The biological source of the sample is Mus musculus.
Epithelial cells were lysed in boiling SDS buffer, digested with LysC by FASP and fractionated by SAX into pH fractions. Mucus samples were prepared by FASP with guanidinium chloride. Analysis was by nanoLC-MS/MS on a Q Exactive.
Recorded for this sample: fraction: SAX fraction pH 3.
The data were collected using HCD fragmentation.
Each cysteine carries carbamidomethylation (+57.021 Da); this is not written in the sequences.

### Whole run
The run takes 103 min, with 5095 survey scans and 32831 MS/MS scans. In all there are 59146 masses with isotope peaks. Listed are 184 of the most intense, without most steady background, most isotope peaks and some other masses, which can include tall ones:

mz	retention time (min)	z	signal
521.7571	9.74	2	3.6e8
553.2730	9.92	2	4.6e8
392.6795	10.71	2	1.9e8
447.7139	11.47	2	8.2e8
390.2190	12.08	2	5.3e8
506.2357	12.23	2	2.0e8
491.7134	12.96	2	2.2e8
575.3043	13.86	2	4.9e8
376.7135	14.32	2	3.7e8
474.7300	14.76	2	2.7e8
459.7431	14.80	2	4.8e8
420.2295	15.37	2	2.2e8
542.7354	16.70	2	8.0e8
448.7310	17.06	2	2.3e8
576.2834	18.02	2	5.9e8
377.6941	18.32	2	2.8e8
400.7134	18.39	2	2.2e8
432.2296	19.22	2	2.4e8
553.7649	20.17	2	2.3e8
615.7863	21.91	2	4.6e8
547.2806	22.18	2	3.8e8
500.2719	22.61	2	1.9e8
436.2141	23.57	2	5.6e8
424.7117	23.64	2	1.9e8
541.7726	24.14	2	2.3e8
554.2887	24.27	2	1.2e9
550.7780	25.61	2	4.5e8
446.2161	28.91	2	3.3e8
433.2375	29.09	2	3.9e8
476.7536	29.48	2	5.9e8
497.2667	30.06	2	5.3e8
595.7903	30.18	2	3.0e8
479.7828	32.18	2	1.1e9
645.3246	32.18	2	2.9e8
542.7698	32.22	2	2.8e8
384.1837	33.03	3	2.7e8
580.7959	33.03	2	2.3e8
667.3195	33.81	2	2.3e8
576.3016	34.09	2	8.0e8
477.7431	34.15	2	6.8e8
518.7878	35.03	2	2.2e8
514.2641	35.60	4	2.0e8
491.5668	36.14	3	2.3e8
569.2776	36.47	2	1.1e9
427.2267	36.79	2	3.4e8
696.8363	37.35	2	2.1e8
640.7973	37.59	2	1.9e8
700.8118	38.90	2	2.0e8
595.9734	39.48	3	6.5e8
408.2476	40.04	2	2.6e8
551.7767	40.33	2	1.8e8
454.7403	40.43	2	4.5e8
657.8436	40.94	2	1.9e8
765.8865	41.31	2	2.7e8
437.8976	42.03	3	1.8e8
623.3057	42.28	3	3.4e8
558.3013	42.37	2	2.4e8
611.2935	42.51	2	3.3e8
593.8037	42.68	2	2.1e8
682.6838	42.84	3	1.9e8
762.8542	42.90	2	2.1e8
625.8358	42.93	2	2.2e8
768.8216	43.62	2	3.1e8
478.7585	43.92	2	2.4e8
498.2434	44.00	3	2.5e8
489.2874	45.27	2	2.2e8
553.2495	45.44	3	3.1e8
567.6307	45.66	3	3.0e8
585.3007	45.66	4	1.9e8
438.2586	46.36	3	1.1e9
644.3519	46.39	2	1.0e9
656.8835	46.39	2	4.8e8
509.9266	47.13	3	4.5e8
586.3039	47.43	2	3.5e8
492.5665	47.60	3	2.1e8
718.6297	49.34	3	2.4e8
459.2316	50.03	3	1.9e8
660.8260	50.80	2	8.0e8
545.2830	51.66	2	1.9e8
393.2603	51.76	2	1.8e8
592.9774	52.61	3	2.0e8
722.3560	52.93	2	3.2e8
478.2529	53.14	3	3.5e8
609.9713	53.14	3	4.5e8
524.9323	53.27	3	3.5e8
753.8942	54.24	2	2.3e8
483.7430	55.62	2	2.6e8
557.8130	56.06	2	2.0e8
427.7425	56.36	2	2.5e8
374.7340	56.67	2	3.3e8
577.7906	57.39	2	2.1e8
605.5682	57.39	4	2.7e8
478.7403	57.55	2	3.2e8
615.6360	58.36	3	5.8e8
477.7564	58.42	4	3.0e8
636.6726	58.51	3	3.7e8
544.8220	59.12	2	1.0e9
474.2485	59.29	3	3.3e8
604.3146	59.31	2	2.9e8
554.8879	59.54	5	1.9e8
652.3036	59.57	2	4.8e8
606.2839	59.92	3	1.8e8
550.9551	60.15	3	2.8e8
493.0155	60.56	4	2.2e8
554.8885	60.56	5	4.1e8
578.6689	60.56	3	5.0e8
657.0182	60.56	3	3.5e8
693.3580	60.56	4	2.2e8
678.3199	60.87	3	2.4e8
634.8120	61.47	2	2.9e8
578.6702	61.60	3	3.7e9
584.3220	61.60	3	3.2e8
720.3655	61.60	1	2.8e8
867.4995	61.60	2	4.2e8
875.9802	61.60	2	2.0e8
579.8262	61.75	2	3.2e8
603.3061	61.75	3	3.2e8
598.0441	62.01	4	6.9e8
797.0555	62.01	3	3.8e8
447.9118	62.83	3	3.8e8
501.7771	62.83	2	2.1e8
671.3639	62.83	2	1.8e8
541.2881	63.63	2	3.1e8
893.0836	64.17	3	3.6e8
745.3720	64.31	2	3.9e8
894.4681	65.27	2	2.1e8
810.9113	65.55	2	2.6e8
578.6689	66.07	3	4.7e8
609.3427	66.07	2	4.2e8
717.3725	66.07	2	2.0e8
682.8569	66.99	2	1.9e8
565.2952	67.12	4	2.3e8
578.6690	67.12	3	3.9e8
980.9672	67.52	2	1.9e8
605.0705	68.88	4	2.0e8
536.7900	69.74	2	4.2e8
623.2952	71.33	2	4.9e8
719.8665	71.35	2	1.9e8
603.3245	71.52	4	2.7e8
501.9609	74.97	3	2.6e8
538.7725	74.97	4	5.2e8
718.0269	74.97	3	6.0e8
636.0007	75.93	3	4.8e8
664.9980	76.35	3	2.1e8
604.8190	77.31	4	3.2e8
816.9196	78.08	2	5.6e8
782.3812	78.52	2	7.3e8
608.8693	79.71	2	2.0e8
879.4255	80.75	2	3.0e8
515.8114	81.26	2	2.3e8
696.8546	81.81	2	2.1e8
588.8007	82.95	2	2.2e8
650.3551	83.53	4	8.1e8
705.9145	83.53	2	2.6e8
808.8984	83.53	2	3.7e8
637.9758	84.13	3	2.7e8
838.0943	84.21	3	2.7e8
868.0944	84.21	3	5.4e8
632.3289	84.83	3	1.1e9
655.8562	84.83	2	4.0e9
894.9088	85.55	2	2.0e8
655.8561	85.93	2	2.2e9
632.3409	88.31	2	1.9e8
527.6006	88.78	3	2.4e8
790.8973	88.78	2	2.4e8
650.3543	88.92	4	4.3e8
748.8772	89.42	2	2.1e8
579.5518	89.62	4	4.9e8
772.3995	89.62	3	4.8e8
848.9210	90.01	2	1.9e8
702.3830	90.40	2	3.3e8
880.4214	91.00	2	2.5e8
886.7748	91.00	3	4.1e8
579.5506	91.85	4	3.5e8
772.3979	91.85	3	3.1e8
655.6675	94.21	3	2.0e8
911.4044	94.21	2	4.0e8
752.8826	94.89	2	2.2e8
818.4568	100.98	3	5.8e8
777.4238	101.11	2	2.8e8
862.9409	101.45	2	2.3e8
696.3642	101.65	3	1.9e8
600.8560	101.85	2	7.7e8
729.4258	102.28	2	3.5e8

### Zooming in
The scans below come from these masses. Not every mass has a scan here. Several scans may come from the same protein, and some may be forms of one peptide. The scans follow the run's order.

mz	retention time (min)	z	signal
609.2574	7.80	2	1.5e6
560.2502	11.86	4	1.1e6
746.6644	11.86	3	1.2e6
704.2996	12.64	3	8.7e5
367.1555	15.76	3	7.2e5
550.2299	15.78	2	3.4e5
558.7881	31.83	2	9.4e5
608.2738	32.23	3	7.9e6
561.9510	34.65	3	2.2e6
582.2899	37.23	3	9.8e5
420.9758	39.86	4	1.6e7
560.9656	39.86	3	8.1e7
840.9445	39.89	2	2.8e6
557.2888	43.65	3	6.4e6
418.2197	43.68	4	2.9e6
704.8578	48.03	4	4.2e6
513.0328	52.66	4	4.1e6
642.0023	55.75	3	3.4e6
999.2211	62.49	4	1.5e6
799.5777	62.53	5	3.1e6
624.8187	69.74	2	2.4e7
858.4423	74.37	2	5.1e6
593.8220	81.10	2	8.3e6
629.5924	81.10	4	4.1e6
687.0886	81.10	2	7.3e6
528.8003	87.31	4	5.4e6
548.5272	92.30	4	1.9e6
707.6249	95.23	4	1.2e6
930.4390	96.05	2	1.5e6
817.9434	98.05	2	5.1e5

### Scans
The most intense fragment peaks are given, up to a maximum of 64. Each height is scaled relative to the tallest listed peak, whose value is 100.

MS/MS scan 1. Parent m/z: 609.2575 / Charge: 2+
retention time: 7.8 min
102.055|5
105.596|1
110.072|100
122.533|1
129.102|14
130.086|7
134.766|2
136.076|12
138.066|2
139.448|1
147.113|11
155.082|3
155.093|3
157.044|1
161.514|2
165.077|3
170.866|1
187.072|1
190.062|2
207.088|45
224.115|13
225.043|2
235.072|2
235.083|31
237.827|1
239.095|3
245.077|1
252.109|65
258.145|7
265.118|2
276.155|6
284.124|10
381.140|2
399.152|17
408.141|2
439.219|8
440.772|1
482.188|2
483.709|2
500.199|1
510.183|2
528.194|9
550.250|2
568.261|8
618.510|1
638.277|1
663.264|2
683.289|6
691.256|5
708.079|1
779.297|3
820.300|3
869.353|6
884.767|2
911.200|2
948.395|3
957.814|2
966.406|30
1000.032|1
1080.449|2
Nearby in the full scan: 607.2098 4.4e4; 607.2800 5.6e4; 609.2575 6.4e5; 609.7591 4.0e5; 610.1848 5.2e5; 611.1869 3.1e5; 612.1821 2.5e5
Peptide: HNPGEDEYEK
Estimated confidence: firm
Peak annotations:
102.06	immonium E
110.07	immonium H
129.10	y1-18
130.09	y1-17
136.08	immonium Y
147.11	y1
155.08	int PG
187.07	int GE
224.12	a2
235.08	b2-17
245.08	int ED
252.11	b2
258.15	y2-18
276.16	y2
284.12	int PGE
399.15	int PGED
408.14	int DEY
439.22	y3
483.71	y8^2+
528.19	int PGEDE
550.25	y4-18
568.26	y4
683.29	y5
691.26	int PGEDEY
779.30	b7
869.35	y7
948.40	y8-18
966.41	y8
1080.45	y9

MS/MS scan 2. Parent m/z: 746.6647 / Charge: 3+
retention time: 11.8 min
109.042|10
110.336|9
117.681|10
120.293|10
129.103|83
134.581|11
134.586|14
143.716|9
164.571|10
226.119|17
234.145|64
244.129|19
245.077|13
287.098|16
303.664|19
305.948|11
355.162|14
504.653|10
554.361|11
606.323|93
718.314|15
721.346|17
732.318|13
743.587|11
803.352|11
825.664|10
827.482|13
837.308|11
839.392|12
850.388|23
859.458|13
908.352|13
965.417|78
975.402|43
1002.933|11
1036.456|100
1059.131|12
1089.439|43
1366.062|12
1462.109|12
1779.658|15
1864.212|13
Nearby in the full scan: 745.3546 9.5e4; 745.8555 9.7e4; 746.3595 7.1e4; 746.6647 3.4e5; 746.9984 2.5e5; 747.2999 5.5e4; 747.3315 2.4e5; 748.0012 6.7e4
Peptide: KDEAGSSGAGDNLADEDTRDSK
Estimated confidence: firm
Peak annotations:
129.10	y1-18
226.12	b2-18
234.15	y2
244.13	b2
245.08	int DE
287.10	int GDN
303.66	y5^2+
355.16	b3-18
606.32	y5
718.31	y13^2+
721.35	y6
732.32	b8
803.35	b9
850.39	y7
965.42	y8
975.40	b11
1002.93	b20^2+
1036.46	y9
1089.44	b12

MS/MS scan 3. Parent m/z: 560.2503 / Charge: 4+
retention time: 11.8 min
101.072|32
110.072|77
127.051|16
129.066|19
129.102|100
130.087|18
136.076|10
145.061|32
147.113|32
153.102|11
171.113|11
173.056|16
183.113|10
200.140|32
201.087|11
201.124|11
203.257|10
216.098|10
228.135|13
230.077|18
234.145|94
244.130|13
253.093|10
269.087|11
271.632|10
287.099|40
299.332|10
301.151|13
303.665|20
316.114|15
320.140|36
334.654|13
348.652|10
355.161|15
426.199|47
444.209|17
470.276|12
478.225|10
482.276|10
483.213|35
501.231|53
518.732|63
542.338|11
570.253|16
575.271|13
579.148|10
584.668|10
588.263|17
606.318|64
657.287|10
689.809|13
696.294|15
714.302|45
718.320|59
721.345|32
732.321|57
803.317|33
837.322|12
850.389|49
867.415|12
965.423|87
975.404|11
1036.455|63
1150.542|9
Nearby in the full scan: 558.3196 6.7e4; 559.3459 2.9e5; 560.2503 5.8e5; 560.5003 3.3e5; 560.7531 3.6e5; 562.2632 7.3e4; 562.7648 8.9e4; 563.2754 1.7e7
Same neutral mass as scan 2, at another charge and at about the same time. Recurring here: that scan's y2, y5, y5^2+, y6, y7, y8, y9 and y13^2+.
Peptide: KDEAGSSGAGDNLADEDTRDSK
Estimated confidence: firm
Peak annotations:
101.07	int AG-28
127.05	int GS-18
129.07	int AG
129.10	y1-18
130.09	y1-17
145.06	int GS
147.11	y1
173.06	int GD
200.14	int NL-28
201.09	int EA
216.10	int AGS
228.14	int NL
230.08	int DN
234.15	y2
244.13	b2
287.10	int GDN
303.67	y5^2+
316.11	int DEA
355.16	b3-18
426.20	b4-18
444.21	b4
483.21	y8^2+
501.23	b5
518.73	y9^2+
570.25	b6-18
575.27	y10^2+
588.26	b6
606.32	y5
657.29	b7-18
689.81	y12^2+
714.30	b8-18
718.32	y13^2+
721.35	y6
732.32	b8
850.39	y7
965.42	y8
975.40	b11
1036.46	y9

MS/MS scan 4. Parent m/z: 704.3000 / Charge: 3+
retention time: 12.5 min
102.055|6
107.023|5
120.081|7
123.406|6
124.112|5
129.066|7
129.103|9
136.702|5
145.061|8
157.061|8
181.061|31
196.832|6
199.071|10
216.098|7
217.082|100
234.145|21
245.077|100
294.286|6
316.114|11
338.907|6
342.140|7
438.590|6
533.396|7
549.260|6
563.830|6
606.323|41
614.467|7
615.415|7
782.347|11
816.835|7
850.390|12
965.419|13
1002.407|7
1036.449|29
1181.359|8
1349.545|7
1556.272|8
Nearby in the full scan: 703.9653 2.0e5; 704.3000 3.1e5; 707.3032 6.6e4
Peptide: DEAGSSGAGDNLADEDTRDSK selected as M+1
Estimated confidence: good
Peak annotations:
102.06	immonium E
129.07	int AG
129.10	y1-18
145.06	int GS
216.10	int AGS
217.08	a2
234.15	y2
245.08	b2
316.11	b3
606.32	y5
782.35	y15^2+
850.39	y7
965.42	y8
1036.45	y9

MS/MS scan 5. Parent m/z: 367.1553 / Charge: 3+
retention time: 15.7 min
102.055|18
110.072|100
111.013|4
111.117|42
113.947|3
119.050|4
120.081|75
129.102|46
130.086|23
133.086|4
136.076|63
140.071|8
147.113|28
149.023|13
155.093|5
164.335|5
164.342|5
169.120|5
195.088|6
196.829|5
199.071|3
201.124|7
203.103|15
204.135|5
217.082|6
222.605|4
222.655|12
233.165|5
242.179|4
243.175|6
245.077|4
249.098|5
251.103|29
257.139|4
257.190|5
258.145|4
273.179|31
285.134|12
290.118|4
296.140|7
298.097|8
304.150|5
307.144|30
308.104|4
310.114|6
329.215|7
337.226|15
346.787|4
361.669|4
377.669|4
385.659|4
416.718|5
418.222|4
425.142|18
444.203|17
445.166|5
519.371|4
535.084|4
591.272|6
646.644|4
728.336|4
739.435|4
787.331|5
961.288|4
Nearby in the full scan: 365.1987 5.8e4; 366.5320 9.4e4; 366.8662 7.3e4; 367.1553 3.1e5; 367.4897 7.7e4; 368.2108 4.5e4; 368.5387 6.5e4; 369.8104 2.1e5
Peptide: TEDYFHCK
Estimated confidence: firm
Peak annotations:
102.06	immonium E
110.07	immonium H
120.08	immonium F
129.10	y1-18
130.09	y1-17
136.08	immonium Y
147.11	y1
203.10	a2
217.08	int ED-28
222.61	y3^2+
245.08	int ED
257.14	int FH-28
285.13	int FH
290.12	y2-17
296.14	y4^2+
298.10	int HC
307.14	y2
377.67	y5^2+
444.20	y3
445.17	int FHC
591.27	y4

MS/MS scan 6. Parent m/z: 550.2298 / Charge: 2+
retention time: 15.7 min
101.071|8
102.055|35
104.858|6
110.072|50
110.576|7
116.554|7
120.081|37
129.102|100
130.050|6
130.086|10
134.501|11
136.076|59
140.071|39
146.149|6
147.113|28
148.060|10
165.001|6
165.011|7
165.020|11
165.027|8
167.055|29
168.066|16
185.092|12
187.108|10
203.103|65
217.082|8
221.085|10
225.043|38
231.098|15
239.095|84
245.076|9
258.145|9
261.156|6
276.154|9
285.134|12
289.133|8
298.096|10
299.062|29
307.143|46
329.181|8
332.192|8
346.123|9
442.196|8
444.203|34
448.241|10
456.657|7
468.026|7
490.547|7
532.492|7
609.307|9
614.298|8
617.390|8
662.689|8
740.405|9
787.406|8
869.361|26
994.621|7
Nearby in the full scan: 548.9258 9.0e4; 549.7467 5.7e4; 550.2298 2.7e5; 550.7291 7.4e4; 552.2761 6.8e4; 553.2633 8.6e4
The same neutral mass as scan 5, at another charge and at about the same time. Recurring here: that scan's y1, y2 and y3.
Peptide: TEDYFHCK
Estimated confidence: firm
Peak annotations:
102.06	immonium E
110.07	immonium H
120.08	immonium F
129.10	y1-18
130.09	y1-17
136.08	immonium Y
147.11	y1
203.10	a2
231.10	b2
289.13	y2-18
307.14	y2
346.12	b3
444.20	y3
869.36	y6

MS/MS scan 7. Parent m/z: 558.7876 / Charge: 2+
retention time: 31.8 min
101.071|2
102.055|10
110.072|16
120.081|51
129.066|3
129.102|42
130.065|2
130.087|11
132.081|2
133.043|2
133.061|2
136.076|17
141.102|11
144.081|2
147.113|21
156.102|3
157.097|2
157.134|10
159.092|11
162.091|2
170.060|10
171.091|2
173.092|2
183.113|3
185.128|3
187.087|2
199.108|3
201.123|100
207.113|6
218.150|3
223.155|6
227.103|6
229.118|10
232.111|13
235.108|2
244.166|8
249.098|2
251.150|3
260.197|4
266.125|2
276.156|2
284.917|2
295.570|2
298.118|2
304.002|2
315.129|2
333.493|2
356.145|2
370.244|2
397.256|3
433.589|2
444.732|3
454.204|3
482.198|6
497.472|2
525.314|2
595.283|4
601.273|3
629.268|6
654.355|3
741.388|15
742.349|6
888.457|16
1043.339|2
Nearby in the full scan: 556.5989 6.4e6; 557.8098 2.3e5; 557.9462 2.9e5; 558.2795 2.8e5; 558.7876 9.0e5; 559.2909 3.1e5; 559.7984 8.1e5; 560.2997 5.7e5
Peptide: DIFSEQHLK
Estimated confidence: firm
Peak annotations:
101.07	immonium Q
102.06	immonium E
110.07	immonium H
120.08	immonium F
129.10	y1-18
130.09	y1-17
147.11	y1
201.12	a2
207.11	int FS-28
223.16	int HL-28
229.12	b2
235.11	int FS
251.15	int HL
260.20	y2
266.13	int QH
397.26	y3
444.73	y7^2+
482.20	int SEQH
525.31	y4
654.36	y5
741.39	y6
888.46	y7

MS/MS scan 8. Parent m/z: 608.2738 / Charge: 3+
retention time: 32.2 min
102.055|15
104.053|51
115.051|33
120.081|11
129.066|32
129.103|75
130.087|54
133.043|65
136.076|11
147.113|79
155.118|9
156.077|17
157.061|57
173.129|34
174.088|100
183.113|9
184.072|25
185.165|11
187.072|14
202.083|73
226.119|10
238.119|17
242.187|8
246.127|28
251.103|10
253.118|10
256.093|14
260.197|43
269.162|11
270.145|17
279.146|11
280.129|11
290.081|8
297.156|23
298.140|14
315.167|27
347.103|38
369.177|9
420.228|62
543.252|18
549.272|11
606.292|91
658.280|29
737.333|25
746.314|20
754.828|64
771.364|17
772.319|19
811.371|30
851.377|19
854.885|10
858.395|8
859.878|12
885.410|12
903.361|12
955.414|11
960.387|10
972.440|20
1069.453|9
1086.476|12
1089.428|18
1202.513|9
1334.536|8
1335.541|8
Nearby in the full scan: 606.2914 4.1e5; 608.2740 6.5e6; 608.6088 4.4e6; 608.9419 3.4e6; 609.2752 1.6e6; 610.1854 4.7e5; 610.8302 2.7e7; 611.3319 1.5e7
Peptide: NSLGVRDDDNMGECLK
Estimated confidence: firm
Peak annotations:
102.06	immonium E
104.05	immonium M
129.10	y1-18
130.09	y1-17
133.04	immonium C(cam)
147.11	y1
174.09	a2
184.07	b2-18
187.07	int GE
202.08	b2
242.19	y2-18
260.20	y2
290.08	int EC
297.16	b3-18
298.14	b3-17
315.17	b3
347.10	int GEC
420.23	y3
549.27	y4
606.29	y5
737.33	y6
746.31	y13-17^2+
754.83	y13^2+
811.37	y14^2+
851.38	y7
854.89	y15^2+
955.41	b9-17
972.44	b9
1069.45	b10-17
1086.48	b10
1335.54	y11-17

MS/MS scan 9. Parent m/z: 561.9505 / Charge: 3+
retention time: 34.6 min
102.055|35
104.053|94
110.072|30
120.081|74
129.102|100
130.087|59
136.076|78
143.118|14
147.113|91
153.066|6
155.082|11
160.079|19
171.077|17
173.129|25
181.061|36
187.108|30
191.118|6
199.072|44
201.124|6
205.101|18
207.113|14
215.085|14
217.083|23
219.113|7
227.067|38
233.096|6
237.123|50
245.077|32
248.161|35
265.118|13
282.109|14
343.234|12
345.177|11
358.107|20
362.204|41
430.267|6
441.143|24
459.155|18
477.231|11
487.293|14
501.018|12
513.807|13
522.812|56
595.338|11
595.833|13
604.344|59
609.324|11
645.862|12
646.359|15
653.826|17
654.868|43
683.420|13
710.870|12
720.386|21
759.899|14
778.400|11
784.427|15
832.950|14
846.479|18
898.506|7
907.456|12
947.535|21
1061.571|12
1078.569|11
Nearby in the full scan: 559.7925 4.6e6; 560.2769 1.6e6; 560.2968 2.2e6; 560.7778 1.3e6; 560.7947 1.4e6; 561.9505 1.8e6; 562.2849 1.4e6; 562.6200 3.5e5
Peptide: EDMTYAVRKLDNTK
Estimated confidence: firm
Peak annotations:
102.06	a1
104.05	immonium M
129.10	y1-18
130.09	y1-17
136.08	immonium Y
147.11	y1
205.10	int MT-28
215.09	int MT-18
217.08	a2
227.07	b2-18
233.10	int MT
237.12	int TY-28
245.08	b2
248.16	y2
265.12	int TY
345.18	y3-17
358.11	b3-18
362.20	y3
459.16	b4-18
477.23	y4
487.29	y8^2+
513.81	y9-18^2+
522.81	y9^2+
595.34	y10-18^2+
595.83	y10-17^2+
604.34	y10^2+
645.86	y11-18^2+
646.36	y11-17^2+
654.87	y11^2+
720.39	y12^2+

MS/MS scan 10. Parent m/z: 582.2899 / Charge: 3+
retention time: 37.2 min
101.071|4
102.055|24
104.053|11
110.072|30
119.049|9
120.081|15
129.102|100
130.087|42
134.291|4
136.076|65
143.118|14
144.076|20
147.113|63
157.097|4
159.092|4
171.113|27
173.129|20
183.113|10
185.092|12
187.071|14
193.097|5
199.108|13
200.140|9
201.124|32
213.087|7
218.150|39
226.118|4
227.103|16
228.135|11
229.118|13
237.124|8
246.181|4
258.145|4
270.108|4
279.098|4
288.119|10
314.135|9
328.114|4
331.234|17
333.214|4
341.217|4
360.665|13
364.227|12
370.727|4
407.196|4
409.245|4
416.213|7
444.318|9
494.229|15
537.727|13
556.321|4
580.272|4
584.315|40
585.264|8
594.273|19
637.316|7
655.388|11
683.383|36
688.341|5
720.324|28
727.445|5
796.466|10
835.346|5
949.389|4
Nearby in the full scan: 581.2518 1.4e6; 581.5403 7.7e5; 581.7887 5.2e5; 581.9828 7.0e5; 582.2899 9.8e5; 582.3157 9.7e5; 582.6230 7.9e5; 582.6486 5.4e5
Peptide: QRVAEVLNDPESMEK
Estimated confidence: firm
Peak annotations:
101.07	a1
102.06	immonium E
104.05	immonium M
129.10	y1-18
130.09	y1-17
147.11	y1
258.15	y2-18
314.14	int PES
360.67	y6^2+
407.20	y3
494.23	y4
556.32	a5
584.32	b5
655.39	a6
683.38	b6
720.32	y6
796.47	b7
835.35	y7
949.39	y8

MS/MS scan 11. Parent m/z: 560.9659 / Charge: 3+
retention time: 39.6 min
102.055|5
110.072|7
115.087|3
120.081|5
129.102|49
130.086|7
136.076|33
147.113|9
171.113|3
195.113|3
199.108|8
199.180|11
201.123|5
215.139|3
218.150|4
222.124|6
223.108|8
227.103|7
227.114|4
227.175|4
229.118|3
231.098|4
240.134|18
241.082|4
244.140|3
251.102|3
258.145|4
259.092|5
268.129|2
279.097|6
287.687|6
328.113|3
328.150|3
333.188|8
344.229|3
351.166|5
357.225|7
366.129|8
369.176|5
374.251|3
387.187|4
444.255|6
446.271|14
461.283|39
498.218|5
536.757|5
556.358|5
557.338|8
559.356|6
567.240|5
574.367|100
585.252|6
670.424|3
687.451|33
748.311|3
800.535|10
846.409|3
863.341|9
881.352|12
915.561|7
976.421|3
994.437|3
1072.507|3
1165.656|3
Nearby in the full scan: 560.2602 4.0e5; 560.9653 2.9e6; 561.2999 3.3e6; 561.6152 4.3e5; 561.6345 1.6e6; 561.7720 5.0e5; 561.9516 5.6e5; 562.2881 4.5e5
Peptide: EKEESYDLILSRAK
Estimated confidence: firm
Peak annotations:
102.06	a1
129.10	y1-18
130.09	y1-17
136.08	immonium Y
147.11	y1
199.18	int LI-28
201.12	y2-17
218.15	y2
223.11	int SY-28
227.18	int LI
229.12	int DL
231.10	int EE-28
240.13	b2-18
241.08	int EE-18
244.14	int SR
251.10	int SY
258.15	b2
259.09	int EE
279.10	int YD
287.69	y5^2+
344.23	y6^2+
357.23	y3-17
366.13	int SYD
369.18	b3-18
374.25	y3
387.19	b3
444.26	y4-17
461.28	y4
498.22	b4-18
556.36	y5-18
557.34	y5-17
574.37	y5
585.25	b5-18
670.42	y6-17
687.45	y6
748.31	b6-18
800.54	y7
863.34	b7-18
881.35	b7
915.56	y8
976.42	b8-18
994.44	b8
1165.66	y10

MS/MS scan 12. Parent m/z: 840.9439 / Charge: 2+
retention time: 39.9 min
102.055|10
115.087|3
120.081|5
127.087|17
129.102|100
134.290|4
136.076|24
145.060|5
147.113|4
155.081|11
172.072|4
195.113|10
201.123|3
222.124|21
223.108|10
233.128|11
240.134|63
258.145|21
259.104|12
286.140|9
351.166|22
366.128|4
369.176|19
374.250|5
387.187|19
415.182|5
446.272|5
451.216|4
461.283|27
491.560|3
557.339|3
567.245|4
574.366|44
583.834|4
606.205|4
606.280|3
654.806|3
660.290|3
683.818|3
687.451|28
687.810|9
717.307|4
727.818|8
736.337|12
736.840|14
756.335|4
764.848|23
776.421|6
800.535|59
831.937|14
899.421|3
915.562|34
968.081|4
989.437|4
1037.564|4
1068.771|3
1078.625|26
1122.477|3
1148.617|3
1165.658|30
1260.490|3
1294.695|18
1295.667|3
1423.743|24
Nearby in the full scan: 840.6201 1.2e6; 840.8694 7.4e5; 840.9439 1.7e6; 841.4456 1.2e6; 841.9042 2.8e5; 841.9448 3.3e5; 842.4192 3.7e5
Same neutral mass as scan 11, at another charge and at about the same time. Recurring here: that scan's y1, y3, y4, y5, y6, y7, y8 and y10.
Peptide: EKEESYDLILSRAK
Estimated confidence: firm
Peak annotations:
102.06	a1
129.10	y1-18
136.08	immonium Y
147.11	y1
201.12	y2-17
240.13	b2-18
258.15	b2
366.13	int SYD
369.18	b3-18
374.25	y3
387.19	b3
461.28	y4
557.34	y5-17
574.37	y5
687.45	y6
776.42	y13^2+
800.54	y7
831.94	precursor-18^2+
915.56	y8
1078.63	y9
1165.66	y10
1294.70	y11
1423.74	y12

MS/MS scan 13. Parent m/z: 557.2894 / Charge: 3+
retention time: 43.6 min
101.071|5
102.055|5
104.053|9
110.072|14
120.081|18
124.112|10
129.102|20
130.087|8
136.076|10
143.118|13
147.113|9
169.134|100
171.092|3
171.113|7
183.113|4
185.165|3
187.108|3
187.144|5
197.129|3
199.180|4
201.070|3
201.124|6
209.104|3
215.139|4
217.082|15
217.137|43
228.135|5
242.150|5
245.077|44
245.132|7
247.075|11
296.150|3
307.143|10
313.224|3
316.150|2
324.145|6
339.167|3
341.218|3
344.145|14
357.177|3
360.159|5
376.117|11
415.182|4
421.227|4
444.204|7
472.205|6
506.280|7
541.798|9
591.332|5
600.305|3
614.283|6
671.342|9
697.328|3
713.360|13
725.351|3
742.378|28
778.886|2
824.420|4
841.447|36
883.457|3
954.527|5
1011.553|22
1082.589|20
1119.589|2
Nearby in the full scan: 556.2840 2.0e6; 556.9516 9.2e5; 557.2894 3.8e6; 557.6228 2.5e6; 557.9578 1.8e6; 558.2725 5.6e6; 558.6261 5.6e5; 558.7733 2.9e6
Peptide: LMDEVAGIVAARHCK
Estimated confidence: firm
Peak annotations:
102.06	immonium E
104.05	immonium M
110.07	immonium H
129.10	y1-18
130.09	y1-17
143.12	int VA-28
147.11	y1
171.11	int VA
217.08	int DE-28
217.14	a2
228.14	int VAG
242.15	int AGI
245.08	int DE
245.13	b2
247.08	int MD
307.14	y2
341.22	int VAGI
344.15	int DEV
357.18	int EVAG
360.16	b3
376.12	int MDE
415.18	int DEVA
421.23	y7^2+
444.20	y3
506.28	y9^2+
541.80	y10^2+
591.33	y11^2+
600.31	y4
671.34	y5
725.35	y6-17
742.38	y6
778.89	y14^2+
824.42	y7-17
841.45	y7
954.53	y8
1011.55	y9
1082.59	y10

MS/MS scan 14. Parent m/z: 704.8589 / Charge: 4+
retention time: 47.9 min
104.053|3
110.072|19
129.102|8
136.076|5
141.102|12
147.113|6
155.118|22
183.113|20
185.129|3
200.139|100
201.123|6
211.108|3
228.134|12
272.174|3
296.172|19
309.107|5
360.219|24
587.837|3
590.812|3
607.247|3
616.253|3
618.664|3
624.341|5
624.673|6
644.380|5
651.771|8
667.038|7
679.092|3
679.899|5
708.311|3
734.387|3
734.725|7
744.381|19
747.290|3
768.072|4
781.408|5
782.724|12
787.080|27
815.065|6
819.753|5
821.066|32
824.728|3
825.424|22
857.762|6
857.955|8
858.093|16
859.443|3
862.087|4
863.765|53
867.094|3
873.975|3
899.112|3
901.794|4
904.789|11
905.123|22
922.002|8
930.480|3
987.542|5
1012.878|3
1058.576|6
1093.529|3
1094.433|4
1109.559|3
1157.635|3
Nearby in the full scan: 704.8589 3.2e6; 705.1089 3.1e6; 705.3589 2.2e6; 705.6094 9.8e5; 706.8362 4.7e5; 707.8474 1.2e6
Peptide: NIDDGTSDRPYSHALVAGIDRYPRK
Estimated confidence: firm
Peak annotations:
110.07	immonium H
129.10	y1-18
136.08	immonium Y
147.11	y1
185.13	int AL
200.14	a2
211.11	b2-17
228.13	b2
360.22	y5^2+
587.84	y10^2+
616.25	b6
644.38	y11^2+
667.04	y17^3+
679.90	y12^2+
734.39	y19^3+
734.73	y19^3+ M+1
768.07	y20^3+
787.08	y21^3+
825.42	y22^3+
863.77	y23^3+
922.00	y16^2+
987.54	y8-17
1058.58	y9-17
1157.64	y10-17

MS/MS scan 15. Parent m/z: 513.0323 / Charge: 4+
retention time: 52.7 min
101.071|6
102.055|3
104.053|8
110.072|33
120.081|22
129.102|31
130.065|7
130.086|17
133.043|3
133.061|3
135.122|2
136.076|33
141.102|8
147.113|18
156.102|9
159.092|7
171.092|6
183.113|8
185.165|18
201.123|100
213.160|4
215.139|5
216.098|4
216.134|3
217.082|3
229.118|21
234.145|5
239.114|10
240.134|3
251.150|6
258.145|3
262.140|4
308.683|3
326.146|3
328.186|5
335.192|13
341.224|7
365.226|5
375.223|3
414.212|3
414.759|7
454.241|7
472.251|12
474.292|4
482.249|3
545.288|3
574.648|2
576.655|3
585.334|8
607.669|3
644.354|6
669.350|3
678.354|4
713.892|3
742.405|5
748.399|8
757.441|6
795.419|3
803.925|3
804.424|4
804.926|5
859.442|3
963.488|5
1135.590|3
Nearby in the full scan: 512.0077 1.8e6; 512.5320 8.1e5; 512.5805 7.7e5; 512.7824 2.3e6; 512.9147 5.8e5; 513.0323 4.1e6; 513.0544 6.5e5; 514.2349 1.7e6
Peptide: DIVIKREMVSQYLHTSK selected as M+2
Estimated confidence: firm
Peak annotations:
101.07	immonium Q
102.06	immonium E
104.05	immonium M
110.07	immonium H
129.10	y1-18
130.09	y1-17
136.08	immonium Y
147.11	y1
159.09	y3-18^2+
185.17	int IV-28
201.12	a2
213.16	int IV
216.10	int SQ
216.13	y2-18
229.12	b2
234.15	y2
239.11	int HT
251.15	int LH
326.15	int HTS
328.19	b3
335.19	y3
414.21	int YLH
454.24	y4-18
472.25	y4
482.25	y8^2+
545.29	int KREM
585.33	y5
748.40	y6
803.93	y13^2+
804.42	y13^2+ M+1
804.93	y13^2+ M+2
963.49	y8

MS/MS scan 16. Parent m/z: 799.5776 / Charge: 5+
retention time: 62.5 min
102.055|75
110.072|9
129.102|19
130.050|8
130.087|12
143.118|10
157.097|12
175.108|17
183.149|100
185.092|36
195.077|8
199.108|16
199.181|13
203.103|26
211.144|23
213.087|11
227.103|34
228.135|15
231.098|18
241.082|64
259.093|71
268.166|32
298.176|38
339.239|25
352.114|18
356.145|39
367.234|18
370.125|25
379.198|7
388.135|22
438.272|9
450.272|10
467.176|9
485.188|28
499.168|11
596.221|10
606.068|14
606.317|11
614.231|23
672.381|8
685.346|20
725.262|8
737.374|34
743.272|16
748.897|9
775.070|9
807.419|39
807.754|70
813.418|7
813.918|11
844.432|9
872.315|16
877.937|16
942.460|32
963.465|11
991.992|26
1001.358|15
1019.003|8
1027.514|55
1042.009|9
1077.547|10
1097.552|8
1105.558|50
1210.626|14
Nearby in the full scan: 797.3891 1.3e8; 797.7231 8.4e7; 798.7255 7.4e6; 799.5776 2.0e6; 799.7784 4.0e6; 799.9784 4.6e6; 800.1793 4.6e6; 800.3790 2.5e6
Peptide: TTIPEEEEEEEEEPIGVAVEEERFHQQGAPRASNK
Estimated confidence: good
Peak annotations:
102.06	immonium E
110.07	immonium H
129.10	y1-18
130.09	y1-17
175.11	a2
185.09	b2-18
203.10	b2
228.14	int GVA
268.17	int PIG
298.18	b3-18
356.15	int PEE
367.23	int PIGV
370.13	int EEE-18
388.14	int EEE
438.27	int PIGVA
485.19	int PEEE
614.23	int PEEEE
672.38	y6
685.35	y18^3+
737.37	y20^3+
743.27	int PEEEEE
748.90	y13^2+
775.07	y21^3+
807.42	y22^3+
807.75	y22^3+ M+1
813.42	y14^2+
813.92	y14^2+ M+1
877.94	y15^2+
942.46	y16^2+
991.99	y17^2+
1019.00	y18-17^2+
1027.51	y18^2+
1105.56	y20^2+
1210.63	y22^2+

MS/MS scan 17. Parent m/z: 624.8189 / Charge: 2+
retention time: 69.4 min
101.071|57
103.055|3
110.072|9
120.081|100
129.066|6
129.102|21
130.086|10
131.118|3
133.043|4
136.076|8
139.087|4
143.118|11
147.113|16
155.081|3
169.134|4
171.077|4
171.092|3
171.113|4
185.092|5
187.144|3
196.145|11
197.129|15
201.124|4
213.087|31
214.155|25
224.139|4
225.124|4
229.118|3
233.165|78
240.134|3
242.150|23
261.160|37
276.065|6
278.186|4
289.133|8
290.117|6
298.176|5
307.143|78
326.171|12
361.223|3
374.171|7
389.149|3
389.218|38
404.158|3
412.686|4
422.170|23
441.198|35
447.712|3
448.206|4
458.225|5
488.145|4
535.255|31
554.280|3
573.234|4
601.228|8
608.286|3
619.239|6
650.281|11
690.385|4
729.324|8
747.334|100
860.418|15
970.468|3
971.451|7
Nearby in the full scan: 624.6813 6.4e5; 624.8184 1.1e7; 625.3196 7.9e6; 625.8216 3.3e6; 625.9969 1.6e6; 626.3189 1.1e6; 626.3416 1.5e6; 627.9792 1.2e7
Peptide: FLQIPDIDCK
Estimated confidence: firm
Peak annotations:
101.07	immonium Q
120.08	immonium F
129.10	y1-18
130.09	y1-17
133.04	immonium C(cam)
147.11	y1
185.09	int PD-28
201.12	int DI-28
213.09	int PD
214.16	int LQ-28
229.12	int DI
233.17	a2
242.15	int LQ
261.16	b2
276.07	int DC
289.13	y2-18
290.12	y2-17
307.14	y2
326.17	int IPD
361.22	a3
374.17	y6^2+
389.15	int IDC
389.22	b3
404.16	y3-18
422.17	y3
441.20	int PDID
535.26	y4
601.23	int PDIDC
650.28	y5
729.32	y6-18
747.33	y6
860.42	y7
970.47	y8-18
971.45	y8-17

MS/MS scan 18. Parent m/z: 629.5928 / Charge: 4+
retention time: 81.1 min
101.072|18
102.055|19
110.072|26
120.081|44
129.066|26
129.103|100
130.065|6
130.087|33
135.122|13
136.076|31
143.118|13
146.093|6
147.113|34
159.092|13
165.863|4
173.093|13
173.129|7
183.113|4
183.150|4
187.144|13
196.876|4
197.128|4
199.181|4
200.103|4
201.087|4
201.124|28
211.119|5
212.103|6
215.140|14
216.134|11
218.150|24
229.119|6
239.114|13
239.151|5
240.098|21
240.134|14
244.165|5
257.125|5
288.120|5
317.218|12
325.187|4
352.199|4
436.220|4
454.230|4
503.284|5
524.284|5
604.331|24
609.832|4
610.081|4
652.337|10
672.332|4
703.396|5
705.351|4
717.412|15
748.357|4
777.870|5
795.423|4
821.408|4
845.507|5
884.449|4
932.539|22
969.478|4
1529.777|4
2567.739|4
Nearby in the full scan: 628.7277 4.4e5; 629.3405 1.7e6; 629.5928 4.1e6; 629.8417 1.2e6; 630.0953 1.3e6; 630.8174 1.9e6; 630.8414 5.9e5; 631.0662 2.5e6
Peptide: QQITAQKQDLEAEVSKLTGEVAK selected as M+1
Estimated confidence: good
Peak annotations:
101.07	a1
102.06	immonium E
129.10	y1-18
130.09	y1-17
147.11	y1
201.12	y2-17
218.15	y2
239.11	b2-18
240.10	b2-17
257.13	b2
288.12	int TGE
317.22	y3
352.20	b3-18
454.23	b4-17
503.28	y5
524.28	b5-18
604.33	y6
652.34	b6-18
717.41	y7
845.51	y8
932.54	y9

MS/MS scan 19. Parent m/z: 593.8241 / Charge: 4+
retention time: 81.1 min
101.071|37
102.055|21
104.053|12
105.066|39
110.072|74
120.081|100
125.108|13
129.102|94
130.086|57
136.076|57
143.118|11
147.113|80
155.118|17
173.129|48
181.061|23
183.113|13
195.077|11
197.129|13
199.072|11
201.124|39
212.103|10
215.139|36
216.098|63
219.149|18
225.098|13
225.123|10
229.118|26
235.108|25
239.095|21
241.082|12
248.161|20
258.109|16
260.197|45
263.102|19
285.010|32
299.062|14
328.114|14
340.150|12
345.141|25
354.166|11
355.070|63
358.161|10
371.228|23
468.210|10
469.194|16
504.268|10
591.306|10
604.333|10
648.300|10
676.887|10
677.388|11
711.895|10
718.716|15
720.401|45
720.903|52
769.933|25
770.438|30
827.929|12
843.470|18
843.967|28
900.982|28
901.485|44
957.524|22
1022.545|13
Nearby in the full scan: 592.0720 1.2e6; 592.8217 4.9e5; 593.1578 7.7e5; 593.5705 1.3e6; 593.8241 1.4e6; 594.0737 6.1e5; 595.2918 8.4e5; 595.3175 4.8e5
Peptide: no reliable match

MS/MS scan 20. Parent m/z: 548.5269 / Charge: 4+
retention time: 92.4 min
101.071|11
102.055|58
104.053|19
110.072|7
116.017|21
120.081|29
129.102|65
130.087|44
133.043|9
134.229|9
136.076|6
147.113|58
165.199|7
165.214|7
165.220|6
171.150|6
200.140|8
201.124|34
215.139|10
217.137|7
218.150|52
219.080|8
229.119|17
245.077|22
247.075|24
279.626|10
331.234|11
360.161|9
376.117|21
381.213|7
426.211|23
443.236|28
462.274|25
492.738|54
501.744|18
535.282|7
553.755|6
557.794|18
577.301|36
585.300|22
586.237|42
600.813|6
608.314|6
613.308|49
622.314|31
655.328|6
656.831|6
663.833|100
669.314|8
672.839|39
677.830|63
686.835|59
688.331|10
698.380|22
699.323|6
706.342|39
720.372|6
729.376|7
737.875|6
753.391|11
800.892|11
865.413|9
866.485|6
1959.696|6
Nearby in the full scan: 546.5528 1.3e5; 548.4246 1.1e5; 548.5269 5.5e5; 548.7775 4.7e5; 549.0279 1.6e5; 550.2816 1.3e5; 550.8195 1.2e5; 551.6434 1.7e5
Peptide: ESRACLERIQELEDMLAK
Estimated confidence: firm
Peak annotations:
101.07	immonium Q
102.06	a1
104.05	immonium M
129.10	y1-18
130.09	y1-17
133.04	immonium C(cam)
147.11	y1
200.14	y2-18
201.12	y2-17
218.15	y2
219.08	int DM-28
245.08	int ED
247.08	int DM
331.23	y3
360.16	int DML
376.12	int EDM
426.21	b4-18
462.27	y4
492.74	b8-18^2+
501.74	b8^2+
577.30	y5
586.24	b5-18
613.31	b10-18^2+
622.31	b10^2+
677.83	b11-18^2+
686.84	b11^2+
688.33	y6-18
699.32	b6-18
706.34	y6
737.88	y12^2+
865.41	b14^2+

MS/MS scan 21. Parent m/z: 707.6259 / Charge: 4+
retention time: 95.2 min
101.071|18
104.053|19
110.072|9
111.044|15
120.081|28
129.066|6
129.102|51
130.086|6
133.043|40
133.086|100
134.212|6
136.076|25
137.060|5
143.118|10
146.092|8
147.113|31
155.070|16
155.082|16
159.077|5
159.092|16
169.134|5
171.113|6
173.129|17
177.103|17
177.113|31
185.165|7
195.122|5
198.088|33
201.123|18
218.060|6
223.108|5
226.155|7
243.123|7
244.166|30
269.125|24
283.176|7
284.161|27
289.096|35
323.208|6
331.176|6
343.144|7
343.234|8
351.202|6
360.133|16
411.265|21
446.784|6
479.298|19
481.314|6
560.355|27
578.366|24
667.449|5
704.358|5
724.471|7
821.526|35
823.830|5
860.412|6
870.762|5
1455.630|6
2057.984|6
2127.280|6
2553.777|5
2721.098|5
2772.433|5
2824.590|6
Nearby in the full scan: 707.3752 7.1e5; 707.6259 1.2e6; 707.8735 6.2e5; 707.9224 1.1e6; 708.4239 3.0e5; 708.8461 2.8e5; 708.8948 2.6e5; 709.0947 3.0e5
Peptide: AGCAVTSLLASELTKDDAMAPGPVKVPK selected as M+1
Estimated confidence: good
Peak annotations:
101.07	a2
104.05	immonium M
129.07	b2
129.10	y1-18
130.09	y1-17
133.04	immonium C(cam)
147.11	y1
226.16	y2-18
244.17	y2
289.10	b3
343.23	y3
351.20	int PGPV
360.13	b4
411.27	y8^2+
446.78	y9^2+
479.30	int PGPVK
578.37	int PGPVKV
667.45	y6
724.47	y7
821.53	y8

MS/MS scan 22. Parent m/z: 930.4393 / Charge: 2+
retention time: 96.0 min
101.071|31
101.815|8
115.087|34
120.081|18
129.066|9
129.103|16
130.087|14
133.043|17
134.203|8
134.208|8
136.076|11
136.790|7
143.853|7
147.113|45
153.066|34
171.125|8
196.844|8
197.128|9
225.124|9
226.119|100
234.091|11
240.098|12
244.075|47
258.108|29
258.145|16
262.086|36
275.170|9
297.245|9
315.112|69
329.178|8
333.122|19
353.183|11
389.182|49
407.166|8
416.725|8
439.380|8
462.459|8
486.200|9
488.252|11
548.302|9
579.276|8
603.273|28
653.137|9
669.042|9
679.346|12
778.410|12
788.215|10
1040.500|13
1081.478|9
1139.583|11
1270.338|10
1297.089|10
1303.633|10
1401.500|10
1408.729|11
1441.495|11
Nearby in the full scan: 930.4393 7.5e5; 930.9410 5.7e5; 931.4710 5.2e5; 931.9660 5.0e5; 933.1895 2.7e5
Peptide: CTAPQYVDFVMSSVQK
Estimated confidence: firm
Peak annotations:
101.07	immonium Q
120.08	immonium F
129.10	y1-18
130.09	y1-17
133.04	a1
136.08	immonium Y
147.11	y1
234.09	a2
244.08	b2-18
258.15	y2-17
262.09	b2
275.17	y2
315.11	b3-18
333.12	b3
389.18	int PQY
488.25	int PQYV
548.30	y5
603.27	int PQYVD
679.35	y6
778.41	y7
1040.50	y9
1139.58	y10

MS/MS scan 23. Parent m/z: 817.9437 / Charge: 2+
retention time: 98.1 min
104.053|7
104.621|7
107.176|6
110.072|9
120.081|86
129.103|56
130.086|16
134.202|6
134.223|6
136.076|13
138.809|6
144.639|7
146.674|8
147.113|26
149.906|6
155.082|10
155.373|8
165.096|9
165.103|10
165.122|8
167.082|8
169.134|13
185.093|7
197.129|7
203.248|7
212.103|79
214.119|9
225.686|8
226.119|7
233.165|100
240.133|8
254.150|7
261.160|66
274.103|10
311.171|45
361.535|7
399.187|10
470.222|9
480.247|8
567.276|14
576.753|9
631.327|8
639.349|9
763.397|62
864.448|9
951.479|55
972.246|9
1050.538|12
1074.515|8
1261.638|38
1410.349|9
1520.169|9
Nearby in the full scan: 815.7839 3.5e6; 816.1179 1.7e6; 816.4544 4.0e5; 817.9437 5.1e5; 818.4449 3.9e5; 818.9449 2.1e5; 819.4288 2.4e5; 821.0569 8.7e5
Peptide: FILPNVSTPVSDAFK
Estimated confidence: firm
Peak annotations:
120.08	immonium F
129.10	y1-18
130.09	y1-17
147.11	y1
169.13	int PV-28
197.13	int PV
212.10	int PN
214.12	int NV
233.17	a2
261.16	b2
274.10	int SDA
311.17	int PNV
399.19	int PVSD
470.22	int PVSDA
480.25	y4
567.28	y5
631.33	y12^2+
763.40	y7
864.45	y8
951.48	y9
1050.54	y10
1261.64	y12

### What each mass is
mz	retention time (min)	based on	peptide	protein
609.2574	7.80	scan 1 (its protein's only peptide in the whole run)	HNPGEDEYEK	Pik3c2b (rests on one peptide)
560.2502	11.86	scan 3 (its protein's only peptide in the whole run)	KDEAGSSGAGDNLADEDTRDSK	Fam83h (rests on one peptide)
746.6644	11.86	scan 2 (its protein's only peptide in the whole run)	KDEAGSSGAGDNLADEDTRDSK	Fam83h (rests on one peptide)
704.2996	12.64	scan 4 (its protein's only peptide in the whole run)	DEAGSSGAGDNLADEDTRDSK selected as M+1	Fam83h (rests on one peptide)
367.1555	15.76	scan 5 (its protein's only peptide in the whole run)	TEDYFHCK	Tdrd7 (rests on one peptide)
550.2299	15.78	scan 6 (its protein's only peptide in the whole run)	TEDYFHCK	Tdrd7 (rests on one peptide)
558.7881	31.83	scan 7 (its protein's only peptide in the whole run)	DIFSEQHLK	Thap12 (rests on one peptide)
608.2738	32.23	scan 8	NSLGVRDDDNMGECLK	Irgm1
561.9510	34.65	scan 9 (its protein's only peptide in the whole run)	EDMTYAVRKLDNTK	Srsf1 (rests on one peptide)
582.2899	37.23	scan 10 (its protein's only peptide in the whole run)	QRVAEVLNDPESMEK	Klc1 (rests on one peptide)
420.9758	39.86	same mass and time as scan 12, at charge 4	EKEESYDLILSRAK	Gsta4
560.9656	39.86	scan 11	EKEESYDLILSRAK	Gsta4
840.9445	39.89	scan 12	EKEESYDLILSRAK	Gsta4
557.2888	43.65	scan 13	LMDEVAGIVAARHCK	Acot7
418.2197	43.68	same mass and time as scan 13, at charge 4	LMDEVAGIVAARHCK	Acot7
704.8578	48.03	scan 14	NIDDGTSDRPYSHALVAGIDRYPRK	Rpl27
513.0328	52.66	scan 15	DIVIKREMVSQYLHTSK selected as M+2	Diaph1
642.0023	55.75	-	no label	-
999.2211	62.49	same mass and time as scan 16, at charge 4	TTIPEEEEEEEEEPIGVAVEEERFHQQGAPRASNK	Lmnb1
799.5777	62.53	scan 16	TTIPEEEEEEEEEPIGVAVEEERFHQQGAPRASNK	Lmnb1
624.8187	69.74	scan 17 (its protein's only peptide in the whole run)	FLQIPDIDCK	B3galt5 (rests on one peptide)
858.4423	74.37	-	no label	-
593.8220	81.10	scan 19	no label	-
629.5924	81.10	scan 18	QQITAQKQDLEAEVSKLTGEVAK selected as M+1	Diaph1
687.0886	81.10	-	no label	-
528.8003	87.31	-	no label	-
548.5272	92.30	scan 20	ESRACLERIQELEDMLAK	Lmnb1
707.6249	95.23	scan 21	AGCAVTSLLASELTKDDAMAPGPVKVPK selected as M+1	Diaph1
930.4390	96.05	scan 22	CTAPQYVDFVMSSVQK	Mob2
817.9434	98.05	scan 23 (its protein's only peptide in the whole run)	FILPNVSTPVSDAFK	Chd7 (rests on one peptide)

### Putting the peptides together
- Scans 2, 3 and 4: 2 peptides of Protein FAM83H (Fam83h, Q148V8). These scans cover residues 1172-1193 of its 1209 residues.
- Scans 15, 18 and 21: 3 peptides of Protein diaphanous homolog 1 (Diaph1, O08808). These scans cover residues 108-124, 519-541 and 1208-1235 of its 1255 residues.
- Scans 16 and 20: 2 peptides of Lamin-B1 (Lmnb1, P14733). These scans cover residues 314-331 and 549-583 of its 588 residues.